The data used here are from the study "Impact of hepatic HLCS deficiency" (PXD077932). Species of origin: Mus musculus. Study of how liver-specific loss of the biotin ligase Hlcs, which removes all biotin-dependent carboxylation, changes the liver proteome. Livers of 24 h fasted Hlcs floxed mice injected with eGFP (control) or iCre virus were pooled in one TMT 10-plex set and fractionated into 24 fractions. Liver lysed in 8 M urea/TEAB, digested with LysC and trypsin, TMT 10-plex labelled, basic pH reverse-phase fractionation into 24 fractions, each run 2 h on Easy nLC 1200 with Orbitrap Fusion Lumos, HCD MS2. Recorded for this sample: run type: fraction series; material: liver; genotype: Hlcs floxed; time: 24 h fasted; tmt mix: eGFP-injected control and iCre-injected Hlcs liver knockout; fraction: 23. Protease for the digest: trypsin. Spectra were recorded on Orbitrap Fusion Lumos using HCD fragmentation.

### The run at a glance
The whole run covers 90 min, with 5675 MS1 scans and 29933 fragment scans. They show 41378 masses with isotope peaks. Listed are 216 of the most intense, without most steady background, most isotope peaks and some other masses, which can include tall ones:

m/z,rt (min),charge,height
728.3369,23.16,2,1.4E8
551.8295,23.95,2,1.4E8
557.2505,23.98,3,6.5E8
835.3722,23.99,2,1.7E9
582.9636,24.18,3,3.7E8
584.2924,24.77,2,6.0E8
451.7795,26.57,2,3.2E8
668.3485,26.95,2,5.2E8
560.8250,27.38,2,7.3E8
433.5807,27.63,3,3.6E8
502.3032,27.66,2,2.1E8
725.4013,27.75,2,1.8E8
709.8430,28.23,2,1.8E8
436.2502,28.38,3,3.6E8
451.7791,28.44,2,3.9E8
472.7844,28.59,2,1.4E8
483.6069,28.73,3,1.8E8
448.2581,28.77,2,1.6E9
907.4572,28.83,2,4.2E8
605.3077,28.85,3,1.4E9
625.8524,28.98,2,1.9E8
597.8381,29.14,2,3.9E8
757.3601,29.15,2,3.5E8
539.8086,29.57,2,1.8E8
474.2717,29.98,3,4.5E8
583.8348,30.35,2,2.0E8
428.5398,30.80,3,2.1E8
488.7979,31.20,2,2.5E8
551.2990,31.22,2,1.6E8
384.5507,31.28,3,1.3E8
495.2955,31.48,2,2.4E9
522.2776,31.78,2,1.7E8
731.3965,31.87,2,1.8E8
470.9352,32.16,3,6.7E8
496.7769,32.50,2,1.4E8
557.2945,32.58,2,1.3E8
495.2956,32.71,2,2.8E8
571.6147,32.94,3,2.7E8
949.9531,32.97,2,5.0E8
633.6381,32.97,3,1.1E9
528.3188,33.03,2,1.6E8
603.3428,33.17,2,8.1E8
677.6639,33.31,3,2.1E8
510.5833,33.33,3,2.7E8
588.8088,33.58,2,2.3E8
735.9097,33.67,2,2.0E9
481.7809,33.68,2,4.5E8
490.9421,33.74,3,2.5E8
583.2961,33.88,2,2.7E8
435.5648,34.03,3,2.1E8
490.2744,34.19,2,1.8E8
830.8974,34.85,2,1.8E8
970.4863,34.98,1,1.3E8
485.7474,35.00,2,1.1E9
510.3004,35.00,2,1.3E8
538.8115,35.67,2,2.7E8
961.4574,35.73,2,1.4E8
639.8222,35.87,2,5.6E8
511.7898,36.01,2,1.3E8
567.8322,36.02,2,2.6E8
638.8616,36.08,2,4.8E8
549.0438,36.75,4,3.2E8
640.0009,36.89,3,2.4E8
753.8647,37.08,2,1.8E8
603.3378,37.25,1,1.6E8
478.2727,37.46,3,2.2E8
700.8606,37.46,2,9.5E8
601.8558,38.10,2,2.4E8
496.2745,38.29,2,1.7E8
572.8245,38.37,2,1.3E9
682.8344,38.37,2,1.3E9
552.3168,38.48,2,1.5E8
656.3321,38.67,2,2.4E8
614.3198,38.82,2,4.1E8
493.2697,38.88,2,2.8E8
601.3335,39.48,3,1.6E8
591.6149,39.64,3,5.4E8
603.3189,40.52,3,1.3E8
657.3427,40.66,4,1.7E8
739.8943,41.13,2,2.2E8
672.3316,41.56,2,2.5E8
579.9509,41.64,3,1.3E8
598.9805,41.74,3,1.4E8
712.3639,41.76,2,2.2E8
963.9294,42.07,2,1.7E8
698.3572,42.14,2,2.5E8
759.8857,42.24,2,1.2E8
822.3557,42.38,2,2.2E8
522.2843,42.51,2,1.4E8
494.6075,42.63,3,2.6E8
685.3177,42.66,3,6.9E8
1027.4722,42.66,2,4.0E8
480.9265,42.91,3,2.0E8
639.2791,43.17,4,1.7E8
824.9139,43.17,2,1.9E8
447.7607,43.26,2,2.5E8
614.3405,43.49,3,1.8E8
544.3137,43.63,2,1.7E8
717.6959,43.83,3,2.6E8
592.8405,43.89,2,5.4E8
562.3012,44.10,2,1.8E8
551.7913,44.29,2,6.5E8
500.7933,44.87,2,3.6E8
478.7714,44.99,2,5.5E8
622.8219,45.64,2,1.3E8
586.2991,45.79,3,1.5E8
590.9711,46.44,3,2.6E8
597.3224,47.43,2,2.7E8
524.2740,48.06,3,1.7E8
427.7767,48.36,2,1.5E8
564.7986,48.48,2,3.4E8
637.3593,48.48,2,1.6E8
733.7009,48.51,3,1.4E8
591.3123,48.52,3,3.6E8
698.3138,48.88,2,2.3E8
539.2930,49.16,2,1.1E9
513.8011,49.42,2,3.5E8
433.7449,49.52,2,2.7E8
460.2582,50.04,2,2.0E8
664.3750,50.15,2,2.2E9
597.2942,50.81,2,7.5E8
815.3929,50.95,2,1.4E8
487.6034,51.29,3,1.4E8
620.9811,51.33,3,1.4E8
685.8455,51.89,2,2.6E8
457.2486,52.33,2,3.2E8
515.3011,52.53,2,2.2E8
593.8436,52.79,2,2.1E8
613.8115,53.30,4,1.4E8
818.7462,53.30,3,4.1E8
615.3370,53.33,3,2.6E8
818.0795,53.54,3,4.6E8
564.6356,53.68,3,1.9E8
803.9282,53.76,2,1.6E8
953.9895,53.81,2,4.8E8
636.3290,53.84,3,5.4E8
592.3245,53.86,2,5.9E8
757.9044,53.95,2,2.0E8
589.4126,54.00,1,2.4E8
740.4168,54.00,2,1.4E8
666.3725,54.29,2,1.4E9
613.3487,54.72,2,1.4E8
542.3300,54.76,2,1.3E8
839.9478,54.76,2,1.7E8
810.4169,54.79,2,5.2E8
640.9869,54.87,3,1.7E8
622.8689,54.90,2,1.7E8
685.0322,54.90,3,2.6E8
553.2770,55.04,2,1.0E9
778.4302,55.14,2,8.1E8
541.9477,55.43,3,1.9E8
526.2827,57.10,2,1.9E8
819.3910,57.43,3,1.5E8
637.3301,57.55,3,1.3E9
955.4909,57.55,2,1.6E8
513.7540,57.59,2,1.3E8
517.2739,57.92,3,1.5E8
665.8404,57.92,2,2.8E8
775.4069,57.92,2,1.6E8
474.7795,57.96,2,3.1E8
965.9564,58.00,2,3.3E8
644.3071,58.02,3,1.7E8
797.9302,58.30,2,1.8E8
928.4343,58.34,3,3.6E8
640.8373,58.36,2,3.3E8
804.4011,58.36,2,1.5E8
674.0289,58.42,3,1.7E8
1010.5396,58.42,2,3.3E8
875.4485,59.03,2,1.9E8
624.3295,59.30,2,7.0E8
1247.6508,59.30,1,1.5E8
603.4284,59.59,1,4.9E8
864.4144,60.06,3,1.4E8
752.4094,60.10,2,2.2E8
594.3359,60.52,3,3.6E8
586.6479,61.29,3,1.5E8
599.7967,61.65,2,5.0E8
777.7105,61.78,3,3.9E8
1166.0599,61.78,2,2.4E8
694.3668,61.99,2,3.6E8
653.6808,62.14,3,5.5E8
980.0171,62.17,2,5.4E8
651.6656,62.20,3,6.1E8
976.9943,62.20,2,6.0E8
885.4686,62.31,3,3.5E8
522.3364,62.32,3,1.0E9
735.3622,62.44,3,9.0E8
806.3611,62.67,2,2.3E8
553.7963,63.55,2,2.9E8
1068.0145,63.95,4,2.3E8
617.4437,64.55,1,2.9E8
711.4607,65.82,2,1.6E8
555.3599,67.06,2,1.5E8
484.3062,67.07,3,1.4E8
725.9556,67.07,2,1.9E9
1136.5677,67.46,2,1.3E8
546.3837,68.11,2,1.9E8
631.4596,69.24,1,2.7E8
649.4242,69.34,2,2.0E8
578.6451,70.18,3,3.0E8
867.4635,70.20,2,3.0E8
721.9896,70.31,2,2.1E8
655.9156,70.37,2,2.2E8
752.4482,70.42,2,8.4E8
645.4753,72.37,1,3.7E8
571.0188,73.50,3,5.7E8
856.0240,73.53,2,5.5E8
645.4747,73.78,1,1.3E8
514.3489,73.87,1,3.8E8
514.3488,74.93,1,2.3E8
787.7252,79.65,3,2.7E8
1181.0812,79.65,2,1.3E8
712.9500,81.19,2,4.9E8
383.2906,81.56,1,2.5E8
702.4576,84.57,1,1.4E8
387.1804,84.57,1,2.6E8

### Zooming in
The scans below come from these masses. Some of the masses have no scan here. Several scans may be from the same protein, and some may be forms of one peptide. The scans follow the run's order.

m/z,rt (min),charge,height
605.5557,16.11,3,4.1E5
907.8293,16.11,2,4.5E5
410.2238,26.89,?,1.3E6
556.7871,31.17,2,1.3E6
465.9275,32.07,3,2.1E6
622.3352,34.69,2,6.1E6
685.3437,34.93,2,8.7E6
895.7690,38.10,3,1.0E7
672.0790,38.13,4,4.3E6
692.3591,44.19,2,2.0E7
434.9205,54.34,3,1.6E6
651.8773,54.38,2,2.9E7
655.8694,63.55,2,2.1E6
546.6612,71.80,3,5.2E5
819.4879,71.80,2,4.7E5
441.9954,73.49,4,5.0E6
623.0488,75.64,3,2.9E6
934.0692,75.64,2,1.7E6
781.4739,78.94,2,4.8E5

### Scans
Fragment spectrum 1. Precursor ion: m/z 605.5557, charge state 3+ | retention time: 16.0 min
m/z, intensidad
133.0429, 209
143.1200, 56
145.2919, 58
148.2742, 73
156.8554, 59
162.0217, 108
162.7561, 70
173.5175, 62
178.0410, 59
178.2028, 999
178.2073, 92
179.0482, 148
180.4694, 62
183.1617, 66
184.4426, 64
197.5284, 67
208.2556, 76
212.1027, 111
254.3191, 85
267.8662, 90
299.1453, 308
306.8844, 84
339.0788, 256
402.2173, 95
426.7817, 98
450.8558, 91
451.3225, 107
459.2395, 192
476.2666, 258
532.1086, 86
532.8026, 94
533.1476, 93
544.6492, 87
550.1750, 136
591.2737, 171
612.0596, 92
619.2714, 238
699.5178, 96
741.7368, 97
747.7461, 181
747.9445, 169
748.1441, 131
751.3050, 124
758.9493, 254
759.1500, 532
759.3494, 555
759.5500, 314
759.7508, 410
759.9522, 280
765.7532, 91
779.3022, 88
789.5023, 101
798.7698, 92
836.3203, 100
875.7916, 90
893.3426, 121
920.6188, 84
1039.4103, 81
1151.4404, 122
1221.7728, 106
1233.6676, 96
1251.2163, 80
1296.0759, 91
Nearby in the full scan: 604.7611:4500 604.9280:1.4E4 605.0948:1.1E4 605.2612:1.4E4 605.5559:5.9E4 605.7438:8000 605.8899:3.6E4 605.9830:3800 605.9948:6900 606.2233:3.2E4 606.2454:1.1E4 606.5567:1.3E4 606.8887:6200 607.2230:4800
Explained peaks: y1 +C(+57.02) = 179.05; y2 +C(+57.02) = 339.08; y4 +PN = 550.18; b2 +(+229.16)-DG = 402.22; b3 +G = 459.24; b4 +C(+57.02) = 619.27; b5 +C(+57.02) = 779.30; b6 +G = 836.32; b7 +G = 893.34; b10 +SGN = 1151.44; y4-NH3 = 533.15; a4 = 591.27; a5 = 751.31; imm C(cam) = 133.04
Leading candidate: (+229.16)-DGGC(+57.02)C(+57.02)GGSGNNPNC(+57.02)C(+57.02) (0.99)
From: Xanthine dehydrogenase/oxidase (Xdh, Q00519)

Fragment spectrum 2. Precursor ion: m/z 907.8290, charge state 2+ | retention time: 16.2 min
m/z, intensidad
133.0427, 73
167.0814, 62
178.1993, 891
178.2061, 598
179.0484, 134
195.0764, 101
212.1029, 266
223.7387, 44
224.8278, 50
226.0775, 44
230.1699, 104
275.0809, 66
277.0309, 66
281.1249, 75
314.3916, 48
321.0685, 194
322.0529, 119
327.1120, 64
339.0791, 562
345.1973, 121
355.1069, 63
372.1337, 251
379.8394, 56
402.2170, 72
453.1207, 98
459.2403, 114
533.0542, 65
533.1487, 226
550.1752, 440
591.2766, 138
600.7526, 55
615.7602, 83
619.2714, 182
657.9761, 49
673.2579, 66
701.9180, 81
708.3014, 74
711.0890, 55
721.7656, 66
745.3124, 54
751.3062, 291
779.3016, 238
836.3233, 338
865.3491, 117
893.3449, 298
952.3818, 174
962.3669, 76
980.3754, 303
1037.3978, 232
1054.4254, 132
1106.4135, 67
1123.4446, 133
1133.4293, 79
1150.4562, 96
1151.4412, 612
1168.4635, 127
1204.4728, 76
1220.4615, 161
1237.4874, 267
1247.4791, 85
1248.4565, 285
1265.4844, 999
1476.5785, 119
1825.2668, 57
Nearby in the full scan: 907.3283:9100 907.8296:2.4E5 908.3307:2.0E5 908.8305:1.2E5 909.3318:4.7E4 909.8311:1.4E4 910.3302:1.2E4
Same neutral mass as scan 1, in a different charge state and at about the same time. Recurring here: that scan's b4, b5, b6, b7, b10, y1, y2 and y4.
Explained peaks: y1 +C(+57.02) = 179.05; y2 +C(+57.02) = 339.08; y3 +N = 453.12; y4 +P = 550.18; b1 +(+229.16)-D = 345.20; b2 +G = 402.22; b3 +G = 459.24; b4 +C(+57.02) = 619.27; b5 +C(+57.02) = 779.30; b6 +G = 836.32; b7 +G = 893.34; b8 +S = 980.38; b9 +G = 1037.40; b10 +N = 1151.44; b11 +N = 1265.48; b13 +PN = 1476.58; y2-H2O = 321.07; y4-NH3 = 533.15; b8-H2O = 962.37; b10-H2O = 1133.43; b11-H2O = 1247.48; b11-NH3 = 1248.46; a4 = 591.28; a5 = 751.31; a7 = 865.35; a8 = 952.38; a10 = 1123.44; a11 = 1237.49; internal NP = 212.10; internal NC(+57.02) = 275.08; internal PNC(+57.02) = 372.13; imm C(cam) = 133.04; intact tag = 230.17
Leading candidate: (+229.16)-DGGC(+57.02)C(+57.02)GGSGNNPNC(+57.02)C(+57.02) (0.99)
From: Xanthine dehydrogenase/oxidase (Xdh, Q00519)

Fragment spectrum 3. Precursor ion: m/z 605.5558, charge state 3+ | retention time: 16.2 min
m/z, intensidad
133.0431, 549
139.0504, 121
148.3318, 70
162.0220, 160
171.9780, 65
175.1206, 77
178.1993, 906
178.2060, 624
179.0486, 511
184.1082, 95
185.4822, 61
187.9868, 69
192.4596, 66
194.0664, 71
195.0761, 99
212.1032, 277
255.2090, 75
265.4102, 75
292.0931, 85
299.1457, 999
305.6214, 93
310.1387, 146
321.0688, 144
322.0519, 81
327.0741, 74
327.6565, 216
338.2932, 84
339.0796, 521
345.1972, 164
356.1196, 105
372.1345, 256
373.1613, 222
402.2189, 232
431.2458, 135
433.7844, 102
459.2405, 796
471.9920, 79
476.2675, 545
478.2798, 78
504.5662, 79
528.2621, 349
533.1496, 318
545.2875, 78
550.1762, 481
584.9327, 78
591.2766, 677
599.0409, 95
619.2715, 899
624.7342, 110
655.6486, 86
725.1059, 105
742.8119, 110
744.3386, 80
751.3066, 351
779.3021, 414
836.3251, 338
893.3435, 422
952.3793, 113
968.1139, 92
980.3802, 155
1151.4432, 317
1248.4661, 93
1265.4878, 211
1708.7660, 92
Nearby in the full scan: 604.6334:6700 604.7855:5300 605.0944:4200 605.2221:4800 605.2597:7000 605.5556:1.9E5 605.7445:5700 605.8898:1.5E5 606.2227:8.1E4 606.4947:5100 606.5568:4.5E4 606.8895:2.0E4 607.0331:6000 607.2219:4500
The same precursor as scan 1 and at about the same time. The peaks in common include scan 1's b4, b5, b6, b7, b10, y1, y2 and y4.
Explained peaks: y1 +C(+57.02) = 179.05; y2 +C(+57.02) = 339.08; y4 +PN = 550.18; b1 +(+229.16)-D = 345.20; b2 +G = 402.22; b3 +G = 459.24; b4 +C(+57.02) = 619.27; b5 +C(+57.02) = 779.30; b6 +G = 836.33; b7 +G = 893.34; b8 +S = 980.38; b10 +GN = 1151.44; b11 +N = 1265.49; y2-H2O = 321.07; y4-NH3 = 533.15; b11-NH3 = 1248.47; a3 = 431.25; a4 = 591.28; a5 = 751.31; a8 = 952.38; internal PNC(+57.02) = 372.13; imm C(cam) = 133.04
Leading candidate: (+229.16)-DGGC(+57.02)C(+57.02)GGSGNNPNC(+57.02)C(+57.02) (0.99)
From: Xanthine dehydrogenase/oxidase (Xdh, Q00519)

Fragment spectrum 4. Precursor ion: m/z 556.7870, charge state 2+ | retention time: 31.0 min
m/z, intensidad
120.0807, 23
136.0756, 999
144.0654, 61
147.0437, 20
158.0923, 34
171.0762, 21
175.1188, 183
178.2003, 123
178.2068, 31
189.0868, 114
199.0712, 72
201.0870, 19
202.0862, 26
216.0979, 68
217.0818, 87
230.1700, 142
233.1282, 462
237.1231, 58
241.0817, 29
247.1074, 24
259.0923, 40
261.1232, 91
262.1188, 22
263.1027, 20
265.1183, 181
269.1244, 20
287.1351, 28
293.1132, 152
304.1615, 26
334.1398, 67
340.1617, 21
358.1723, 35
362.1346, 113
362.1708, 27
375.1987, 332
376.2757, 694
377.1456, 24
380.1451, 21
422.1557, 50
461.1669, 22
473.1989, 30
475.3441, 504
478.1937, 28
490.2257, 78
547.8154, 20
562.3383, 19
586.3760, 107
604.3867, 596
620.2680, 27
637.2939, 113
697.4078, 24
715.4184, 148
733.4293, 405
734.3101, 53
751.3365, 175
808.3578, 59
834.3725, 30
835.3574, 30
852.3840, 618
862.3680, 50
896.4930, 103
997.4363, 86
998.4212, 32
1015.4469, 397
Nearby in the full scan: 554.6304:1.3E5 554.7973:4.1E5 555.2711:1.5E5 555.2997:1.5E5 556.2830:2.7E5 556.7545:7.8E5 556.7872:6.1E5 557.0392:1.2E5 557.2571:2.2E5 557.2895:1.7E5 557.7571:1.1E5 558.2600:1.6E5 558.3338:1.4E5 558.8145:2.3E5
Explained peaks: y1 +K(+229.16) = 376.28; y2 +V = 475.34; y3 +E = 604.39; y4 +E = 733.43; y5 +Y = 896.49; b2 +DT = 217.08; b3 +Y = 380.15; y3-H2O = 586.38; y4-H2O = 715.42; b2-H2O = 199.07; b3-H2O = 362.13; a2 = 189.09; internal TY-CO = 237.12; internal EE-H2O = 241.08; internal TY-H2O = 247.11; internal EE = 259.09; internal TY = 265.12; internal YE = 293.11; internal YEE = 422.16; imm Y = 136.08; intact tag = 230.17
Leading candidate: DTYEEVK(+229.16) (0.98)
From: Ethanolamine-phosphate cytidylyltransferase (Pcyt2, Q922E4)

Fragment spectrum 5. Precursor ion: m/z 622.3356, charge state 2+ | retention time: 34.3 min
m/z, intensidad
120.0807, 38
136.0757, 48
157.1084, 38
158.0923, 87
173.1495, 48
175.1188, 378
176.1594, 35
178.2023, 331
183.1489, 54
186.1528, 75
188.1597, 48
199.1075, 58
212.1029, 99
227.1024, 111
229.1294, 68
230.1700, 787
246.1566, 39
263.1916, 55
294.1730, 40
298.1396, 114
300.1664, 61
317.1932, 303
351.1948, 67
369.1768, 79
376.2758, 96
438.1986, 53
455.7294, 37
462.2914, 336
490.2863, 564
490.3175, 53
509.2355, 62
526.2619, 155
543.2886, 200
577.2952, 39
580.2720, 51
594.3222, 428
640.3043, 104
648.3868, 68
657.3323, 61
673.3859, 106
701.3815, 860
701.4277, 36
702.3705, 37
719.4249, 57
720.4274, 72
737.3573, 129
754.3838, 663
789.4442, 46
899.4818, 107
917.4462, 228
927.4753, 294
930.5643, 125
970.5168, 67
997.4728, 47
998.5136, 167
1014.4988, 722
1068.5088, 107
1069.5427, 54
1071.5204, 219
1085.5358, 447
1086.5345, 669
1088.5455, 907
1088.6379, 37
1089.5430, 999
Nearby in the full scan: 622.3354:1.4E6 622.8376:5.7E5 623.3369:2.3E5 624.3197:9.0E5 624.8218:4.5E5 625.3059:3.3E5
Explained peaks: y1 +R = 175.12; y2 +A = 246.16; y3 +A = 317.19; y5 +PE = 543.29; y6 +N = 657.33; y7 +P = 754.38; y8 +Y = 917.45; b2 +(+229.16)-PY = 490.29; b4 +PN = 701.38; b6 +PE = 927.48; b7 +A = 998.51; b8 +A = 1069.54; y1-H2O = 157.11; y1-NH3 = 158.09; y2-NH3 = 229.13; y3-NH3 = 300.17; y5-NH3 = 526.26; y6-NH3 = 640.30; y7-NH3 = 737.36; a2 = 462.29; a4 = 673.39; a6 = 899.48; a7 = 970.52; internal PEA = 298.14; internal PEAA = 369.18; internal PNPE = 438.20; internal PNPEA = 509.24; internal PNPEAA = 580.27; imm Y = 136.08; intact tag = 230.17
Leading candidate: (+229.16)-PYPNPEAAR (0.99)
From: Cytochrome c1, heme protein, mitochondrial (Cyc1, Q9D0M3)

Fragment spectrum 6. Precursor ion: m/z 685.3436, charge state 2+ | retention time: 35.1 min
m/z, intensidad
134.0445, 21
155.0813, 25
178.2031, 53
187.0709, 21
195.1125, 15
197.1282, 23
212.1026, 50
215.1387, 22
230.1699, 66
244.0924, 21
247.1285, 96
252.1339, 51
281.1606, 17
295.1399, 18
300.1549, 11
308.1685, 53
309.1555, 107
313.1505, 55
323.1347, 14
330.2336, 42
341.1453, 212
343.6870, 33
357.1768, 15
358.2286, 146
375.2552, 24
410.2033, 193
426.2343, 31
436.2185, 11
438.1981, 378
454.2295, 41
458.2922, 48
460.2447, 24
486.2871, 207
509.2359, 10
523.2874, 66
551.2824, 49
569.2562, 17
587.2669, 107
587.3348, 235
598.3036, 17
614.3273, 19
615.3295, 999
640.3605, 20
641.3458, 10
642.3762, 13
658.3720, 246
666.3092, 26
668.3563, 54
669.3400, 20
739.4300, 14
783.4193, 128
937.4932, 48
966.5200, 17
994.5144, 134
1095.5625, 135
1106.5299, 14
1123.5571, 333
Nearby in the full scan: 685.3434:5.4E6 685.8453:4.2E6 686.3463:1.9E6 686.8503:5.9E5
Explained peaks: y1 +D = 134.04; y2 +I = 247.13; y6 = 587.27; b1 +(+229.16)-Q = 358.23; b2 +Q = 486.29; b3 +E = 615.33; b5 +AP = 783.42; b7 +PG = 937.49; b8 +G = 994.51; b9 +E = 1123.56; y6-H2O = 569.26; y7-H2O = 666.31; b3-NH3 = 598.30; b4-H2O = 668.36; b4-NH3 = 669.34; b9-NH3 = 1106.53; a1 = 330.23; a2 = 458.29; a3 = 587.33; a8 = 966.52; a9 = 1095.56; internal PG = 155.08; internal GE = 187.07; internal PP = 195.11; internal PGG = 212.10; internal GGE = 244.09; internal PPG = 252.13; internal GEI = 300.15; internal PPGG = 309.16; internal PGGE = 341.15; internal GGEI = 357.18; internal PPGGE = 438.20; internal PGGEI = 454.23; internal PPGGEI = 551.28; intact tag = 230.17
Leading candidate: (+229.16)-QQEAPPGGEID (0.99)
From: Ethanolamine-phosphate cytidylyltransferase (Pcyt2, Q922E4)

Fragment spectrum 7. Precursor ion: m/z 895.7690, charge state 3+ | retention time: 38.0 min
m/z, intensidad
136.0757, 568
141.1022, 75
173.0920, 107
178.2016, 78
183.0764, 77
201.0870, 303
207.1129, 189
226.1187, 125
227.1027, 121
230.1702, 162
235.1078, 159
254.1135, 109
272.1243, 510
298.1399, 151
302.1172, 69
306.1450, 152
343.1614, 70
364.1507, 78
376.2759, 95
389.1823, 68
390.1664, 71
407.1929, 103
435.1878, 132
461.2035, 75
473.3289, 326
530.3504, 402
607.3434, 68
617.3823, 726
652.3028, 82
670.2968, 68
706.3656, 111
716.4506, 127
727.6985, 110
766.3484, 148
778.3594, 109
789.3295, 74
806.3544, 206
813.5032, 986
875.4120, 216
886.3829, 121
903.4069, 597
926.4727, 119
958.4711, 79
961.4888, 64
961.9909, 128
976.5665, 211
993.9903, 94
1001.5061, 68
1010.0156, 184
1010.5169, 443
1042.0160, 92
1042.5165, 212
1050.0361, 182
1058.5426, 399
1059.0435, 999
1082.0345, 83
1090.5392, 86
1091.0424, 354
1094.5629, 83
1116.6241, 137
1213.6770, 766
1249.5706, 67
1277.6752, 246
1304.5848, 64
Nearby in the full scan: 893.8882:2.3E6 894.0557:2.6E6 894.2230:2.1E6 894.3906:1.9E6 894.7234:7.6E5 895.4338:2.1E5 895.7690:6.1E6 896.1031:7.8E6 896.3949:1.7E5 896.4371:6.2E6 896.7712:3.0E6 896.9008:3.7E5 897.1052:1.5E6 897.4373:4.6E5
Explained peaks: y1 +K(+229.16) = 376.28; y2 +P = 473.33; y3 +G = 530.35; y4 +S = 617.38; y5 +V = 716.45; y6 +P = 813.50; y7 +Y = 976.57; y10 +PGM(+15.99) = 1277.68; y18(2+) = 1042.02; y19(2+) +P = 1090.54; b2 +EA = 201.09; b3 +A = 272.12; b4 +Y = 435.19; y9-CH4SO = 1116.62; y10-CH4SO = 1213.68; y18-CH4SO(2+) = 1010.02; y19-CH4SO(2+) = 1058.54; y19-NH3(2+) = 1082.03; b2-H2O = 183.08; b3-H2O = 254.11; a2 = 173.09; a4 = 407.19; internal PGM(+15.99) = 302.12; internal AAY = 306.15; imm Y = 136.08; intact tag = 230.17; y18(2+)+i = 1042.52
Leading candidate: EAAYAPPASGNQNHPGM(+15.99)YPVSGPK(+229.16) (0.75); or EAAYAPPASGNQNHP(+15.99)GMYPVSGPK(+229.16) (0.25)
The fragments leave the site open.
From: Lipoma-preferred partner homolog (Lpp, Q8BFW7)

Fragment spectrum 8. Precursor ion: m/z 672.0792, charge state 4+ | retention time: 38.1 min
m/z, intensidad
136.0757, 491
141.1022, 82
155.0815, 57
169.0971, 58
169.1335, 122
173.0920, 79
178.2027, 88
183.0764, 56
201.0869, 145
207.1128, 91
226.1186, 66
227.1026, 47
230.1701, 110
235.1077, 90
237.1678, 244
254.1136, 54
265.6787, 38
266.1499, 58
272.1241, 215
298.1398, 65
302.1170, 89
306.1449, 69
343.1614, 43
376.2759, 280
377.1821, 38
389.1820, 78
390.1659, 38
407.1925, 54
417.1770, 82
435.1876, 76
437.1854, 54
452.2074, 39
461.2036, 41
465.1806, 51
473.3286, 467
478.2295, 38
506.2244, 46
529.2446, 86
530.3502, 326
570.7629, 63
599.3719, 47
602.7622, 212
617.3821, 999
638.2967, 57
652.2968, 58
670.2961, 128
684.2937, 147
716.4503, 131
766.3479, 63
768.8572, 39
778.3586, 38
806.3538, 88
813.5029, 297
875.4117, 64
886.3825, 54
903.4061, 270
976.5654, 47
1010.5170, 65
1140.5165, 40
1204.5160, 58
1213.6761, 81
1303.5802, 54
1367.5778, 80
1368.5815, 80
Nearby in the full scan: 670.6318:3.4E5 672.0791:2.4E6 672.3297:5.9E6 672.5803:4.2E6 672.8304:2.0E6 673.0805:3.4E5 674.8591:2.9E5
Explained peaks: y1 +K(+229.16) = 376.28; y2 +P = 473.33; y2(2+) = 237.17; y3 +G = 530.35; y3(2+) = 265.68; y4 +S = 617.38; y5 +V = 716.45; y6 +P = 813.50; y7 +Y = 976.57; b2 +EA = 201.09; b3 +A = 272.12; b4 +Y = 435.19; b5 +A = 506.22; y4-H2O = 599.37; y10-CH4SO = 1213.68; b2-H2O = 183.08; b3-H2O = 254.11; b4-H2O = 417.18; a2 = 173.09; a4 = 407.19; a5 = 478.23; internal AP-CO = 141.10; internal PG = 155.08; internal AP = 169.10; internal AY-CO = 207.11; internal AY = 235.11; internal APP = 266.15; internal PGM(+15.99) = 302.12; internal AAY = 306.14; internal AAYA = 377.18; internal PGM(+15.99)Y = 465.18; imm Y = 136.08; intact tag = 230.17
Leading candidate: EAAYAPPASGNQNHPGM(+15.99)YPVSGPK(+229.16) (0.60); or EAAYAPPASGNQNHP(+15.99)GMYPVSGPK(+229.16) (0.25)
The fragments leave the site open.
From: Lipoma-preferred partner homolog (Lpp, Q8BFW7)

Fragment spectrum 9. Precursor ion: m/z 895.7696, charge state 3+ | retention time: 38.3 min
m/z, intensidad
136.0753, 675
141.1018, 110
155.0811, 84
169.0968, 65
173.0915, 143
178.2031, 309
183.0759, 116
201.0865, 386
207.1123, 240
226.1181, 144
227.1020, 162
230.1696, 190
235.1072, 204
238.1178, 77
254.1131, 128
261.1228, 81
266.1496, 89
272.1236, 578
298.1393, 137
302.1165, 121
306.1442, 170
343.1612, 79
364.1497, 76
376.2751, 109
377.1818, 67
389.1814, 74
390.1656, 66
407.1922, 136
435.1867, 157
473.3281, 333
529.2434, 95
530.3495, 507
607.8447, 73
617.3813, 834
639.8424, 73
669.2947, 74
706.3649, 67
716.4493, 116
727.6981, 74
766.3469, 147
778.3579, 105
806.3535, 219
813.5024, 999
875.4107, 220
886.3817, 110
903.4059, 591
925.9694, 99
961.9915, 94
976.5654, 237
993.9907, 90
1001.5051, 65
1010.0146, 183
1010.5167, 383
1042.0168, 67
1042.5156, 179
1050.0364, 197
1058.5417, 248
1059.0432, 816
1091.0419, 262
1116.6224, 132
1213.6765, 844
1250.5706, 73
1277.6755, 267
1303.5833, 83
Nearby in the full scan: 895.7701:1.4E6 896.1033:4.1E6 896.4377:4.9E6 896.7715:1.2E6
Explained peaks: y1 +K(+229.16) = 376.28; y2 +P = 473.33; y3 +G = 530.35; y4 +S = 617.38; y5 +V = 716.45; y6 +P = 813.50; y7 +Y = 976.57; y10 +PGM(+15.99) = 1277.68; y18(2+) = 1042.02; b2 +EA = 201.09; b3 +A = 272.12; b4 +Y = 435.19; y9-CH4SO = 1116.62; y10-CH4SO = 1213.68; y18-CH4SO(2+) = 1010.01; b2-H2O = 183.08; b3-H2O = 254.11; a2 = 173.09; a4 = 407.19; internal AP-CO = 141.10; internal PG = 155.08; internal AP = 169.10; internal AY-CO = 207.11; internal AY = 235.11; internal YP = 261.12; internal APP = 266.15; internal PGM(+15.99) = 302.12; internal AAY = 306.14; internal AAYA = 377.18; imm Y = 136.08; intact tag = 230.17; y18-CH4SO(2+)+i = 1010.52
Leading candidate: EAAYAPPASGNQNHPGM(+15.99)YPVSGPK(+229.16) (0.75); or EAAYAPPASGNQNHP(+15.99)GMYPVSGPK(+229.16) (0.25)
The fragments leave the site open.
From: Lipoma-preferred partner homolog (Lpp, Q8BFW7)

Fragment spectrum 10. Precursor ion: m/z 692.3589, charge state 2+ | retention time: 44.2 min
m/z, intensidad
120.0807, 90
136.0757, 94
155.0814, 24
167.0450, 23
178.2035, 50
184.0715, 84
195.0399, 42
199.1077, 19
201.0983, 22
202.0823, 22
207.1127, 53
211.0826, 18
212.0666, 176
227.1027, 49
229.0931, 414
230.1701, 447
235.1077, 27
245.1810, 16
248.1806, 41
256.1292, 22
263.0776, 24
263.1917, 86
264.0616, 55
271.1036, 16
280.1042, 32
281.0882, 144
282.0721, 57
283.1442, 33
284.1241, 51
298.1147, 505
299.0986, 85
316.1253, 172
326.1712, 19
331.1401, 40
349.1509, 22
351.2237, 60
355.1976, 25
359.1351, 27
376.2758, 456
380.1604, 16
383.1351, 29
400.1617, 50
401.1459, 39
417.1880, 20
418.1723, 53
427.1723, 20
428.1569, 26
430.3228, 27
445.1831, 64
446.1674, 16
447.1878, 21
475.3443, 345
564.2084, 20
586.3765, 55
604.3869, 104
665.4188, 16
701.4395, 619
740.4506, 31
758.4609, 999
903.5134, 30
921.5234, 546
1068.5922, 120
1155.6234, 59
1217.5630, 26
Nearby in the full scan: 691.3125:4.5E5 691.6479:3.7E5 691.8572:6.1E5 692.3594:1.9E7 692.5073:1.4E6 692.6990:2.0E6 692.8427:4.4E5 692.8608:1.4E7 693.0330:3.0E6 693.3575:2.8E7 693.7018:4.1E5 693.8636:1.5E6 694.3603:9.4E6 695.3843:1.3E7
Explained peaks: y1 +K(+229.16) = 376.28; y2 +V = 475.34; y3 +E = 604.39; y4 +P = 701.44; y5 +G = 758.46; y6 +Y = 921.52; y7 +F = 1068.59; y8 +S = 1155.62; b2 +NN = 229.09; b3 +S = 316.13; y3-H2O = 586.38; y5-H2O = 740.45; y6-H2O = 903.51; b2-H2O = 211.08; b2-NH3 = 212.07; b3-H2O = 298.11; b3-NH3 = 299.10; b4-H2O = 445.18; b4-NH3 = 446.17; a2 = 201.10; internal GP = 155.08; internal NS-H2O = 184.07; internal PE-CO = 199.11; internal NS = 202.08; internal SF-CO = 207.11; internal PE = 227.10; internal SF = 235.11; internal GPE = 284.12; internal PEV = 326.17; internal NSF-H2O = 331.14; internal NSF = 349.15; internal YGPE = 447.19; imm F = 120.08; imm Y = 136.08; intact tag = 230.17
Leading candidate: NNSFYGPEVK(+229.16) (0.99)
From: Xanthine dehydrogenase/oxidase (Xdh, Q00519)

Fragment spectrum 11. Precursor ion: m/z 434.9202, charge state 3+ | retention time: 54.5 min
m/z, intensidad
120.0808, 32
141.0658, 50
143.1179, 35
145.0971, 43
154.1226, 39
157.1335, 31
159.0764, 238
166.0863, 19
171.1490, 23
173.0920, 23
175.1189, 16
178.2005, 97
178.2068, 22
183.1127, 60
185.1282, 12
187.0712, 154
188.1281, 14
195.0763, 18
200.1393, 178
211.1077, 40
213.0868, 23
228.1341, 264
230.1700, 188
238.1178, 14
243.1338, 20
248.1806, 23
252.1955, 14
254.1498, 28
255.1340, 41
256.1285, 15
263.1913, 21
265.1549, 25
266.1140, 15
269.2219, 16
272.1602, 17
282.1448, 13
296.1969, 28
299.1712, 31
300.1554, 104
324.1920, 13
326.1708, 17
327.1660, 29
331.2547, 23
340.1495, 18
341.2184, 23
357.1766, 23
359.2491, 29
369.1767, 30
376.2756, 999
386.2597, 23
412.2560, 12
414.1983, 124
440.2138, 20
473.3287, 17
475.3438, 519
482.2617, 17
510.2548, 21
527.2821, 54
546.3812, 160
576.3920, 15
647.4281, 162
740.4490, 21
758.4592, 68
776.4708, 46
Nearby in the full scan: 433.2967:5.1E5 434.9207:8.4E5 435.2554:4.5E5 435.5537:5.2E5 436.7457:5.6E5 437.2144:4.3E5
Explained peaks: y1 +K(+229.16) = 376.28; y2 +V = 475.34; y3 +A = 546.38; y4 +T = 647.43; y5 +E = 776.47; b2 +DA = 187.07; b3 +L = 300.16; b4 +N = 414.20; b5 +I = 527.28; y1-NH3 = 359.25; y5-H2O = 758.46; b3-H2O = 282.14; b5-NH3 = 510.25; a2 = 159.08; a3 = 272.16; internal TA-CO = 145.10; internal AL-CO = 157.13; internal TA = 173.09; internal AL = 185.13; internal LN-CO = 200.14; internal LN = 228.13; internal IE = 243.13; internal ALN = 299.17; internal LNI = 341.22; internal NIE = 357.18; internal ALNI = 412.26; intact tag = 230.17
Leading candidate: DALNIETAVK(+229.16) (0.99)
From: Annexin A2 (Anxa2, P07356)

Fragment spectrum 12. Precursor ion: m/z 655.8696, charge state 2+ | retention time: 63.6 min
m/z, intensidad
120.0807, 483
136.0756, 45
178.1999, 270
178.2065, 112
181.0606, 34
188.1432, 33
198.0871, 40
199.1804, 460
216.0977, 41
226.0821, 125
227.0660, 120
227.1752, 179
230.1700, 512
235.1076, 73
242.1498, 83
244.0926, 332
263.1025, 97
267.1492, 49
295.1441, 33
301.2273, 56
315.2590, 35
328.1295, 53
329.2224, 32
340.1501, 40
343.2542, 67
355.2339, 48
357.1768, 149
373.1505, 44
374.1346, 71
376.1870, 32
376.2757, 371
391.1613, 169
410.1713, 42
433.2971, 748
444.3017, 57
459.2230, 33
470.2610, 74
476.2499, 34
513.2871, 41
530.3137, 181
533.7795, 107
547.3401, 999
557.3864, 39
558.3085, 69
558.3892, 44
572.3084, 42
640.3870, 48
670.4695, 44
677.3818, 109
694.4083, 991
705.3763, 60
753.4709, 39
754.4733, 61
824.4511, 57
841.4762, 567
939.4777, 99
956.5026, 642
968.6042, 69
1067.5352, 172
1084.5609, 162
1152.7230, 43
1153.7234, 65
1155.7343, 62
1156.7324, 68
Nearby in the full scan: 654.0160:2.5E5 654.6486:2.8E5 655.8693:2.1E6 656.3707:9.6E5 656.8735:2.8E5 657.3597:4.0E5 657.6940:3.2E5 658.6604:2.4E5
Explained peaks: y1 +K(+229.16) = 376.28; y2 +G = 433.30; y3 +N = 547.34; y4 +F = 694.41; y5 +F = 841.48; y6 +D = 956.50; y7 +Q = 1084.56; b2 +LL = 227.18; b3 +Q = 355.23; b4 +D = 470.26; y3-NH3 = 530.31; y4-NH3 = 677.38; y5-NH3 = 824.45; y6-NH3 = 939.48; y7-NH3 = 1067.54; y7-H2O(2+) = 533.78; a2 = 199.18; internal QD-CO = 216.10; internal DF-CO = 235.11; internal LQ = 242.15; internal QD = 244.09; internal DF = 263.10; internal FF-CO = 267.15; internal FF = 295.14; internal LQD = 357.18; internal QDF = 391.16; internal DFF = 410.17; imm F = 120.08; intact tag = 230.17
Leading candidate: LLQDFFNGK(+229.16) (0.99)
From: Heat shock cognate 71 kDa protein (Hspa8, P63017) (or a close relative)

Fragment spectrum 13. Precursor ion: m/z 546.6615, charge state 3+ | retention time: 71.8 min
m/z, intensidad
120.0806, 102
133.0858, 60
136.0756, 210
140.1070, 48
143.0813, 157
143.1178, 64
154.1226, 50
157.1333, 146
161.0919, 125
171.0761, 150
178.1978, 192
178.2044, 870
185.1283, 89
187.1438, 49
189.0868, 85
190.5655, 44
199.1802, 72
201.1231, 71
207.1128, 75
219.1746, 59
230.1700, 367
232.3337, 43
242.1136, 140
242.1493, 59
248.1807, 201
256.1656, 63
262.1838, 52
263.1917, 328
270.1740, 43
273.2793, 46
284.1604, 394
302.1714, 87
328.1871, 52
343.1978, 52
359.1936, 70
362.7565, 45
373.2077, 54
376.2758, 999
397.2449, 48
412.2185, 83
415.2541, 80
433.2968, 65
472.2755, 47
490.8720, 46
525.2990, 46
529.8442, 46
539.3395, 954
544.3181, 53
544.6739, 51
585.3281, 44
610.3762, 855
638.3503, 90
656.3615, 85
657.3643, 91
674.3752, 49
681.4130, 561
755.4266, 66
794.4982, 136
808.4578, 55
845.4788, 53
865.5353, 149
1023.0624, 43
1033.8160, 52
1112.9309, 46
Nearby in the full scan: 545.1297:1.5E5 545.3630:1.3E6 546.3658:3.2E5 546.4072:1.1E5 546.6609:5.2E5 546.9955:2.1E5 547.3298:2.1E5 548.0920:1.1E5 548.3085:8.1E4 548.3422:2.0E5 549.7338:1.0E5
Explained peaks: y1 +K(+229.16) = 376.28; y2 +Y = 539.34; y2(2+) = 270.17; y3 +A = 610.38; y4 +A = 681.41; y5 +L = 794.50; y6 +A = 865.54; b2 +ST = 189.09; b3 +L = 302.17; b4 +I = 415.25; b7 +STA = 674.38; b2-H2O = 171.08; b3-H2O = 284.16; b4-H2O = 397.24; b6-H2O = 585.33; b7-H2O = 656.36; b8-H2O = 755.43; a2 = 161.09; internal AA = 143.08; internal AL-CO = 157.13; internal AL = 185.13; internal IS = 201.12; internal AVA = 242.15; internal ALA = 256.17; internal TAVA = 343.20; internal STAV = 359.19; internal ISTA = 373.21; imm Y = 136.08; intact tag = 230.17
Leading candidate: STLISTAVALAAYK(+229.16) (0.99)
From: Xanthine dehydrogenase/oxidase (Xdh, Q00519)

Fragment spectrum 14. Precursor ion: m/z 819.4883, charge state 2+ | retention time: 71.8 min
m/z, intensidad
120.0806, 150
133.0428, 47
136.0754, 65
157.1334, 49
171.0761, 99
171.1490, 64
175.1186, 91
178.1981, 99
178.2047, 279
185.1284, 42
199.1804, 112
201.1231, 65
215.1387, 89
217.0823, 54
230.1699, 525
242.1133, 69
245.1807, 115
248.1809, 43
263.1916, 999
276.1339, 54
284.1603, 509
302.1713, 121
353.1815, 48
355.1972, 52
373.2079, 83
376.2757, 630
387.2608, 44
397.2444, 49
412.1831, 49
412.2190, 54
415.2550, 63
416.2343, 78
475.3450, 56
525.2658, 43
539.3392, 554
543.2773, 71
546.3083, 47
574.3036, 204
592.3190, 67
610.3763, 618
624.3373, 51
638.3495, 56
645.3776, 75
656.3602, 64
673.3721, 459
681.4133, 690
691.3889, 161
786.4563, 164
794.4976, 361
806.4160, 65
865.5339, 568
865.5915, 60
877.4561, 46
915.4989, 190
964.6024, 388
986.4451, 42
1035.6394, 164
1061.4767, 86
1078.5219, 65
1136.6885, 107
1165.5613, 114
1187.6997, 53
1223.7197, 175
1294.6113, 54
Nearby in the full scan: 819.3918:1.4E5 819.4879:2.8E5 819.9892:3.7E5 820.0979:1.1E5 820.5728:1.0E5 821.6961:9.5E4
Same neutral mass as scan 13, at another charge and at about the same time. The peaks in common include that scan's b3, b4, y1, y2, y3, y4, y5 and y6.
Explained peaks: y1 +K(+229.16) = 376.28; y2 +Y = 539.34; y3 +A = 610.38; y4 +A = 681.41; y5 +L = 794.50; y6 +A = 865.53; y7 +V = 964.60; y8 +A = 1035.64; y9 +T = 1136.69; y10 +S = 1223.72; b3 +STL = 302.17; b4 +I = 415.26; b2-H2O = 171.08; b3-H2O = 284.16; b4-H2O = 397.24; b7-H2O = 656.36; a4 = 387.26; internal AL-CO = 157.13; internal AL = 185.13; internal IS = 201.12; internal TL = 215.14; internal ISTA = 373.21; imm Y = 136.08; intact tag = 230.17
Leading candidate: STLISTAVALAAYK(+229.16) (0.99)
From: Xanthine dehydrogenase/oxidase (Xdh, Q00519)

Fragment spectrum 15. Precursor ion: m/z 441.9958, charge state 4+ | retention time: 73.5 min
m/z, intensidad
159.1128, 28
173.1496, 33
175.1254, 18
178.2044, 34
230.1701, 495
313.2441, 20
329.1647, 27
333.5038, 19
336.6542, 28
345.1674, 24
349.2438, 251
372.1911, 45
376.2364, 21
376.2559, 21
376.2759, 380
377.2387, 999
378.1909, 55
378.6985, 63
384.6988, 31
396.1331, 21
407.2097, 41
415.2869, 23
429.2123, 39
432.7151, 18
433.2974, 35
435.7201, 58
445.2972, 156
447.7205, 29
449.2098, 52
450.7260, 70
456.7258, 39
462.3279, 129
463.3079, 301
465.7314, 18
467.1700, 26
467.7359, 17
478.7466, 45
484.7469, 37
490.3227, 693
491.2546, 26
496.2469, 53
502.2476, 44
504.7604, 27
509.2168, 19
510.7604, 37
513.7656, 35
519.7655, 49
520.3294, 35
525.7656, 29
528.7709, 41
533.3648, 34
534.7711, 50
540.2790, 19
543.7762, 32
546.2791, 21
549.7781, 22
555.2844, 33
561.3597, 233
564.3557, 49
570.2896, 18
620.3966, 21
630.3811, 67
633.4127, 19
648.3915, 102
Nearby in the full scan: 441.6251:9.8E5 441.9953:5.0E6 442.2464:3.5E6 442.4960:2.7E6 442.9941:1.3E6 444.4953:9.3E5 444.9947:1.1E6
Explained peaks: no ion series assigned
Leading candidate: not identified

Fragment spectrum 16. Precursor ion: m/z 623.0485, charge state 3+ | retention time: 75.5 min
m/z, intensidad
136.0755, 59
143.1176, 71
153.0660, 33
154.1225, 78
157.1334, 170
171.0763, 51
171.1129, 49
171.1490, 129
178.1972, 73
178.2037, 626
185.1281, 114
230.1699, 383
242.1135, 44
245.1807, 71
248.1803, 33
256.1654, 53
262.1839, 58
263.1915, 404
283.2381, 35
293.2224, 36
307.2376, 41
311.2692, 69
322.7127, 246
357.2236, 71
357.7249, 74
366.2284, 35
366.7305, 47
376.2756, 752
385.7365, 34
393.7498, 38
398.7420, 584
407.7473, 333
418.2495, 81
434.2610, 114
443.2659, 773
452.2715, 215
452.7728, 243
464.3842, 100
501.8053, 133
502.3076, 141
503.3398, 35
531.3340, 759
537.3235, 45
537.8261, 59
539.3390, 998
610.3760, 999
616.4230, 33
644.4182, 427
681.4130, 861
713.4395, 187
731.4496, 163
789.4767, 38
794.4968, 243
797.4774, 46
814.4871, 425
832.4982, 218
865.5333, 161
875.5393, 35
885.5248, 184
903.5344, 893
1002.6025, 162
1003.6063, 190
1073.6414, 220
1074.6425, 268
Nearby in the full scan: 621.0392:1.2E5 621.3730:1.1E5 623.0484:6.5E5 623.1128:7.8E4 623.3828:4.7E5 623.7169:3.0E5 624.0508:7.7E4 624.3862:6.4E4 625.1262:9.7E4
Compared with scan 13, this peptide measures about 229.16 Da heavier. Recurring here: scan 13's y1, y2, y3, y4, y5 and y6. Shifted by that mass: that scan's b2 to 418.25, b3 to 531.33, b4 to 644.42, b7 to 903.53.
Explained peaks: y1 +K(+229.16) = 376.28; y2 +Y = 539.34; y3 +A = 610.38; y4 +A = 681.41; y5 +L = 794.50; y6 +A = 865.53; b2 +(+229.16)-ST = 418.25; b3 +L = 531.33; b4 +I = 644.42; b5 +S = 731.45; b6 +T = 832.50; b7 +A = 903.53; b8 +V = 1002.60; b9 +A = 1073.64; b5-H2O = 713.44; b6-H2O = 814.49; b7-H2O = 885.52; a3 = 503.34; a4 = 616.42; a7 = 875.54; internal AV-CO = 143.12; internal AL-CO = 157.13; internal AV = 171.11; internal AL = 185.13; internal ALA = 256.17; imm Y = 136.08; intact tag = 230.17; b8+i = 1003.61; b9+i = 1074.64
Leading candidate: (+229.16)-STLISTAVALAAYK(+229.16) (0.99)
From: Xanthine dehydrogenase/oxidase (Xdh, Q00519)

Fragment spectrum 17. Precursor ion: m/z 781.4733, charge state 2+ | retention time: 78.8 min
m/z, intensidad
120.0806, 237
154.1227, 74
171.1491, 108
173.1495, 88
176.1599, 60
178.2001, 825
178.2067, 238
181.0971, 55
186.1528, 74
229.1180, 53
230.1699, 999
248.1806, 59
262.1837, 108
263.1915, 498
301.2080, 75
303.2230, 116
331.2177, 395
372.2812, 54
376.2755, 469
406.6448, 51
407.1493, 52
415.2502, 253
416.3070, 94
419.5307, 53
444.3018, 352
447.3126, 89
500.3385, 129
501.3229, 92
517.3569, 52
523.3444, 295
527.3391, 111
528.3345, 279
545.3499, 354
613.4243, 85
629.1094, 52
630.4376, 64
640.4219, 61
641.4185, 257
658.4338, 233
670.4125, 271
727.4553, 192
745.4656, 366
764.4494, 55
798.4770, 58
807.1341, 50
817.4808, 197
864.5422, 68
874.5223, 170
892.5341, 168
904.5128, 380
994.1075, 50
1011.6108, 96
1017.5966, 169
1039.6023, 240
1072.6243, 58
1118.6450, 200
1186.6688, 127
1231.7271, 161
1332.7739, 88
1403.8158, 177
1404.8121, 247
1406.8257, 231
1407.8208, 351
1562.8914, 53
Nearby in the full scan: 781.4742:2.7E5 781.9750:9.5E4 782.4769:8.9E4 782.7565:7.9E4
Explained peaks: y1 +K(+229.16) = 376.28; y2 +F = 523.34; y3 +F = 670.41; y4 +F = 817.48; y5 +S = 904.51; y6 +L = 1017.60; y7 +T = 1118.65; y8 +L = 1231.73; b1 +(+229.16)-T = 331.22; b2 +L = 444.30; b3 +T = 545.35; b4 +L = 658.43; b5 +S = 745.47; b6 +F = 892.53; b7 +F = 1039.60; b8 +F = 1186.67; b3-H2O = 527.34; b4-H2O = 640.42; b5-H2O = 727.46; b6-H2O = 874.52; a1 = 303.22; a2 = 416.31; a3 = 517.36; a4 = 630.44; a6 = 864.54; a7 = 1011.61; imm F = 120.08; intact tag = 230.17
Leading candidate: (+229.16)-TLTLSFFFK(+229.16) (0.99)
From: Xanthine dehydrogenase/oxidase (Xdh, Q00519)

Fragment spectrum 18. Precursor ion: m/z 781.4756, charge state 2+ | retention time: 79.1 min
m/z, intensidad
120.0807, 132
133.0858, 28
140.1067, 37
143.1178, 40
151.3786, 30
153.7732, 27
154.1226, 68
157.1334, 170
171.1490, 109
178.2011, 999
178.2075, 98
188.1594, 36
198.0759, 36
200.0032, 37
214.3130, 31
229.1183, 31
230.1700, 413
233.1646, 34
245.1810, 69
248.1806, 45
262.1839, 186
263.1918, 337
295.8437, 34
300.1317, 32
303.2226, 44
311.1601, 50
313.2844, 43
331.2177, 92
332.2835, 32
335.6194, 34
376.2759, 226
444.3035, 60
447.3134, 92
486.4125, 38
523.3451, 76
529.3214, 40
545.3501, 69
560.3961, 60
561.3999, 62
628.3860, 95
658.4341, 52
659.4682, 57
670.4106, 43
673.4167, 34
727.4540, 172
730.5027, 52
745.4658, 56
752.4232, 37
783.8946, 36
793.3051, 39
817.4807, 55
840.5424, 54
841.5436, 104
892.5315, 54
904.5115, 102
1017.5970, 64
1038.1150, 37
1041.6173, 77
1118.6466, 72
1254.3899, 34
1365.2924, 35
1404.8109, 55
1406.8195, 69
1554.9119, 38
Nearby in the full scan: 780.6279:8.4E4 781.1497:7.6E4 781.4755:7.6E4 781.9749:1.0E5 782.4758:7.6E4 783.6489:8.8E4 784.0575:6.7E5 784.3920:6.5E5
Same precursor as scan 17 and at about the same time. Shared peaks include scan 17's b6, y1, y2, y3, y4, y5, y6 and y7.
Explained peaks: y1 +K(+229.16) = 376.28; y2 +F = 523.35; y3 +F = 670.41; y4 +F = 817.48; y5 +S = 904.51; y6 +L = 1017.60; y7 +T = 1118.65; b1 +(+229.16)-T = 331.22; b2 +L = 444.30; b3 +T = 545.35; b4 +L = 658.43; b5 +S = 745.47; b6 +F = 892.53; b5-H2O = 727.45; a1 = 303.22; imm F = 120.08; intact tag = 230.17
Leading candidate: (+229.16)-TLTLSFFFK(+229.16) (0.99)
From: Xanthine dehydrogenase/oxidase (Xdh, Q00519)

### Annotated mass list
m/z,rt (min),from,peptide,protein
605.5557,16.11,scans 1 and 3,(+229.16)-DGGC(+57.02)C(+57.02)GGSGNNPNC(+57.02)C(+57.02),Xdh
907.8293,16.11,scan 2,(+229.16)-DGGC(+57.02)C(+57.02)GGSGNNPNC(+57.02)C(+57.02),Xdh
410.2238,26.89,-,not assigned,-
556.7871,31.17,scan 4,DTYEEVK(+229.16),Pcyt2
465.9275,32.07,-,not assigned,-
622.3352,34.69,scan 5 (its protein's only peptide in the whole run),(+229.16)-PYPNPEAAR,Cyc1 (rests on one peptide)
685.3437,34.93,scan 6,(+229.16)-QQEAPPGGEID,Pcyt2
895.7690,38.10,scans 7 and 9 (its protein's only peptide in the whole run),EAAYAPPASGNQNHPGM(+15.99)YPVSGPK(+229.16) (site uncertain),Lpp (rests on one peptide)
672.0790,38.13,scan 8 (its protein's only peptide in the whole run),EAAYAPPASGNQNHPGM(+15.99)YPVSGPK(+229.16) (site uncertain),Lpp (rests on one peptide)
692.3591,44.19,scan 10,NNSFYGPEVK(+229.16),Xdh
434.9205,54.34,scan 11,DALNIETAVK(+229.16),Anxa2
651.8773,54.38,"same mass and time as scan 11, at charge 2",DALNIETAVK(+229.16),Anxa2
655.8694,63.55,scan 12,LLQDFFNGK(+229.16),Hspa8 (or a close relative)
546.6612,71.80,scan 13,STLISTAVALAAYK(+229.16),Xdh
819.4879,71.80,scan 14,STLISTAVALAAYK(+229.16),Xdh
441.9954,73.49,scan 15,not assigned,-
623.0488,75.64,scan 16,(+229.16)-STLISTAVALAAYK(+229.16),Xdh
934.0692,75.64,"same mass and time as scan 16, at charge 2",(+229.16)-STLISTAVALAAYK(+229.16),Xdh
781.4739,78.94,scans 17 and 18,(+229.16)-TLTLSFFFK(+229.16),Xdh

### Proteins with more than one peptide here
- Scans 1, 2, 3, 10, 13, 14, 16, 17 and 18: 4 peptides of Xanthine dehydrogenase/oxidase (Xdh, Q00519). These scans cover residues 168-182, 512-520, 707-716 and 808-821 of its 1335 residues.
- Scans 4 and 6: 2 peptides of Ethanolamine-phosphate cytidylyltransferase (Pcyt2, Q922E4). These scans cover residues 124-130 and 394-404 of its 404 residues.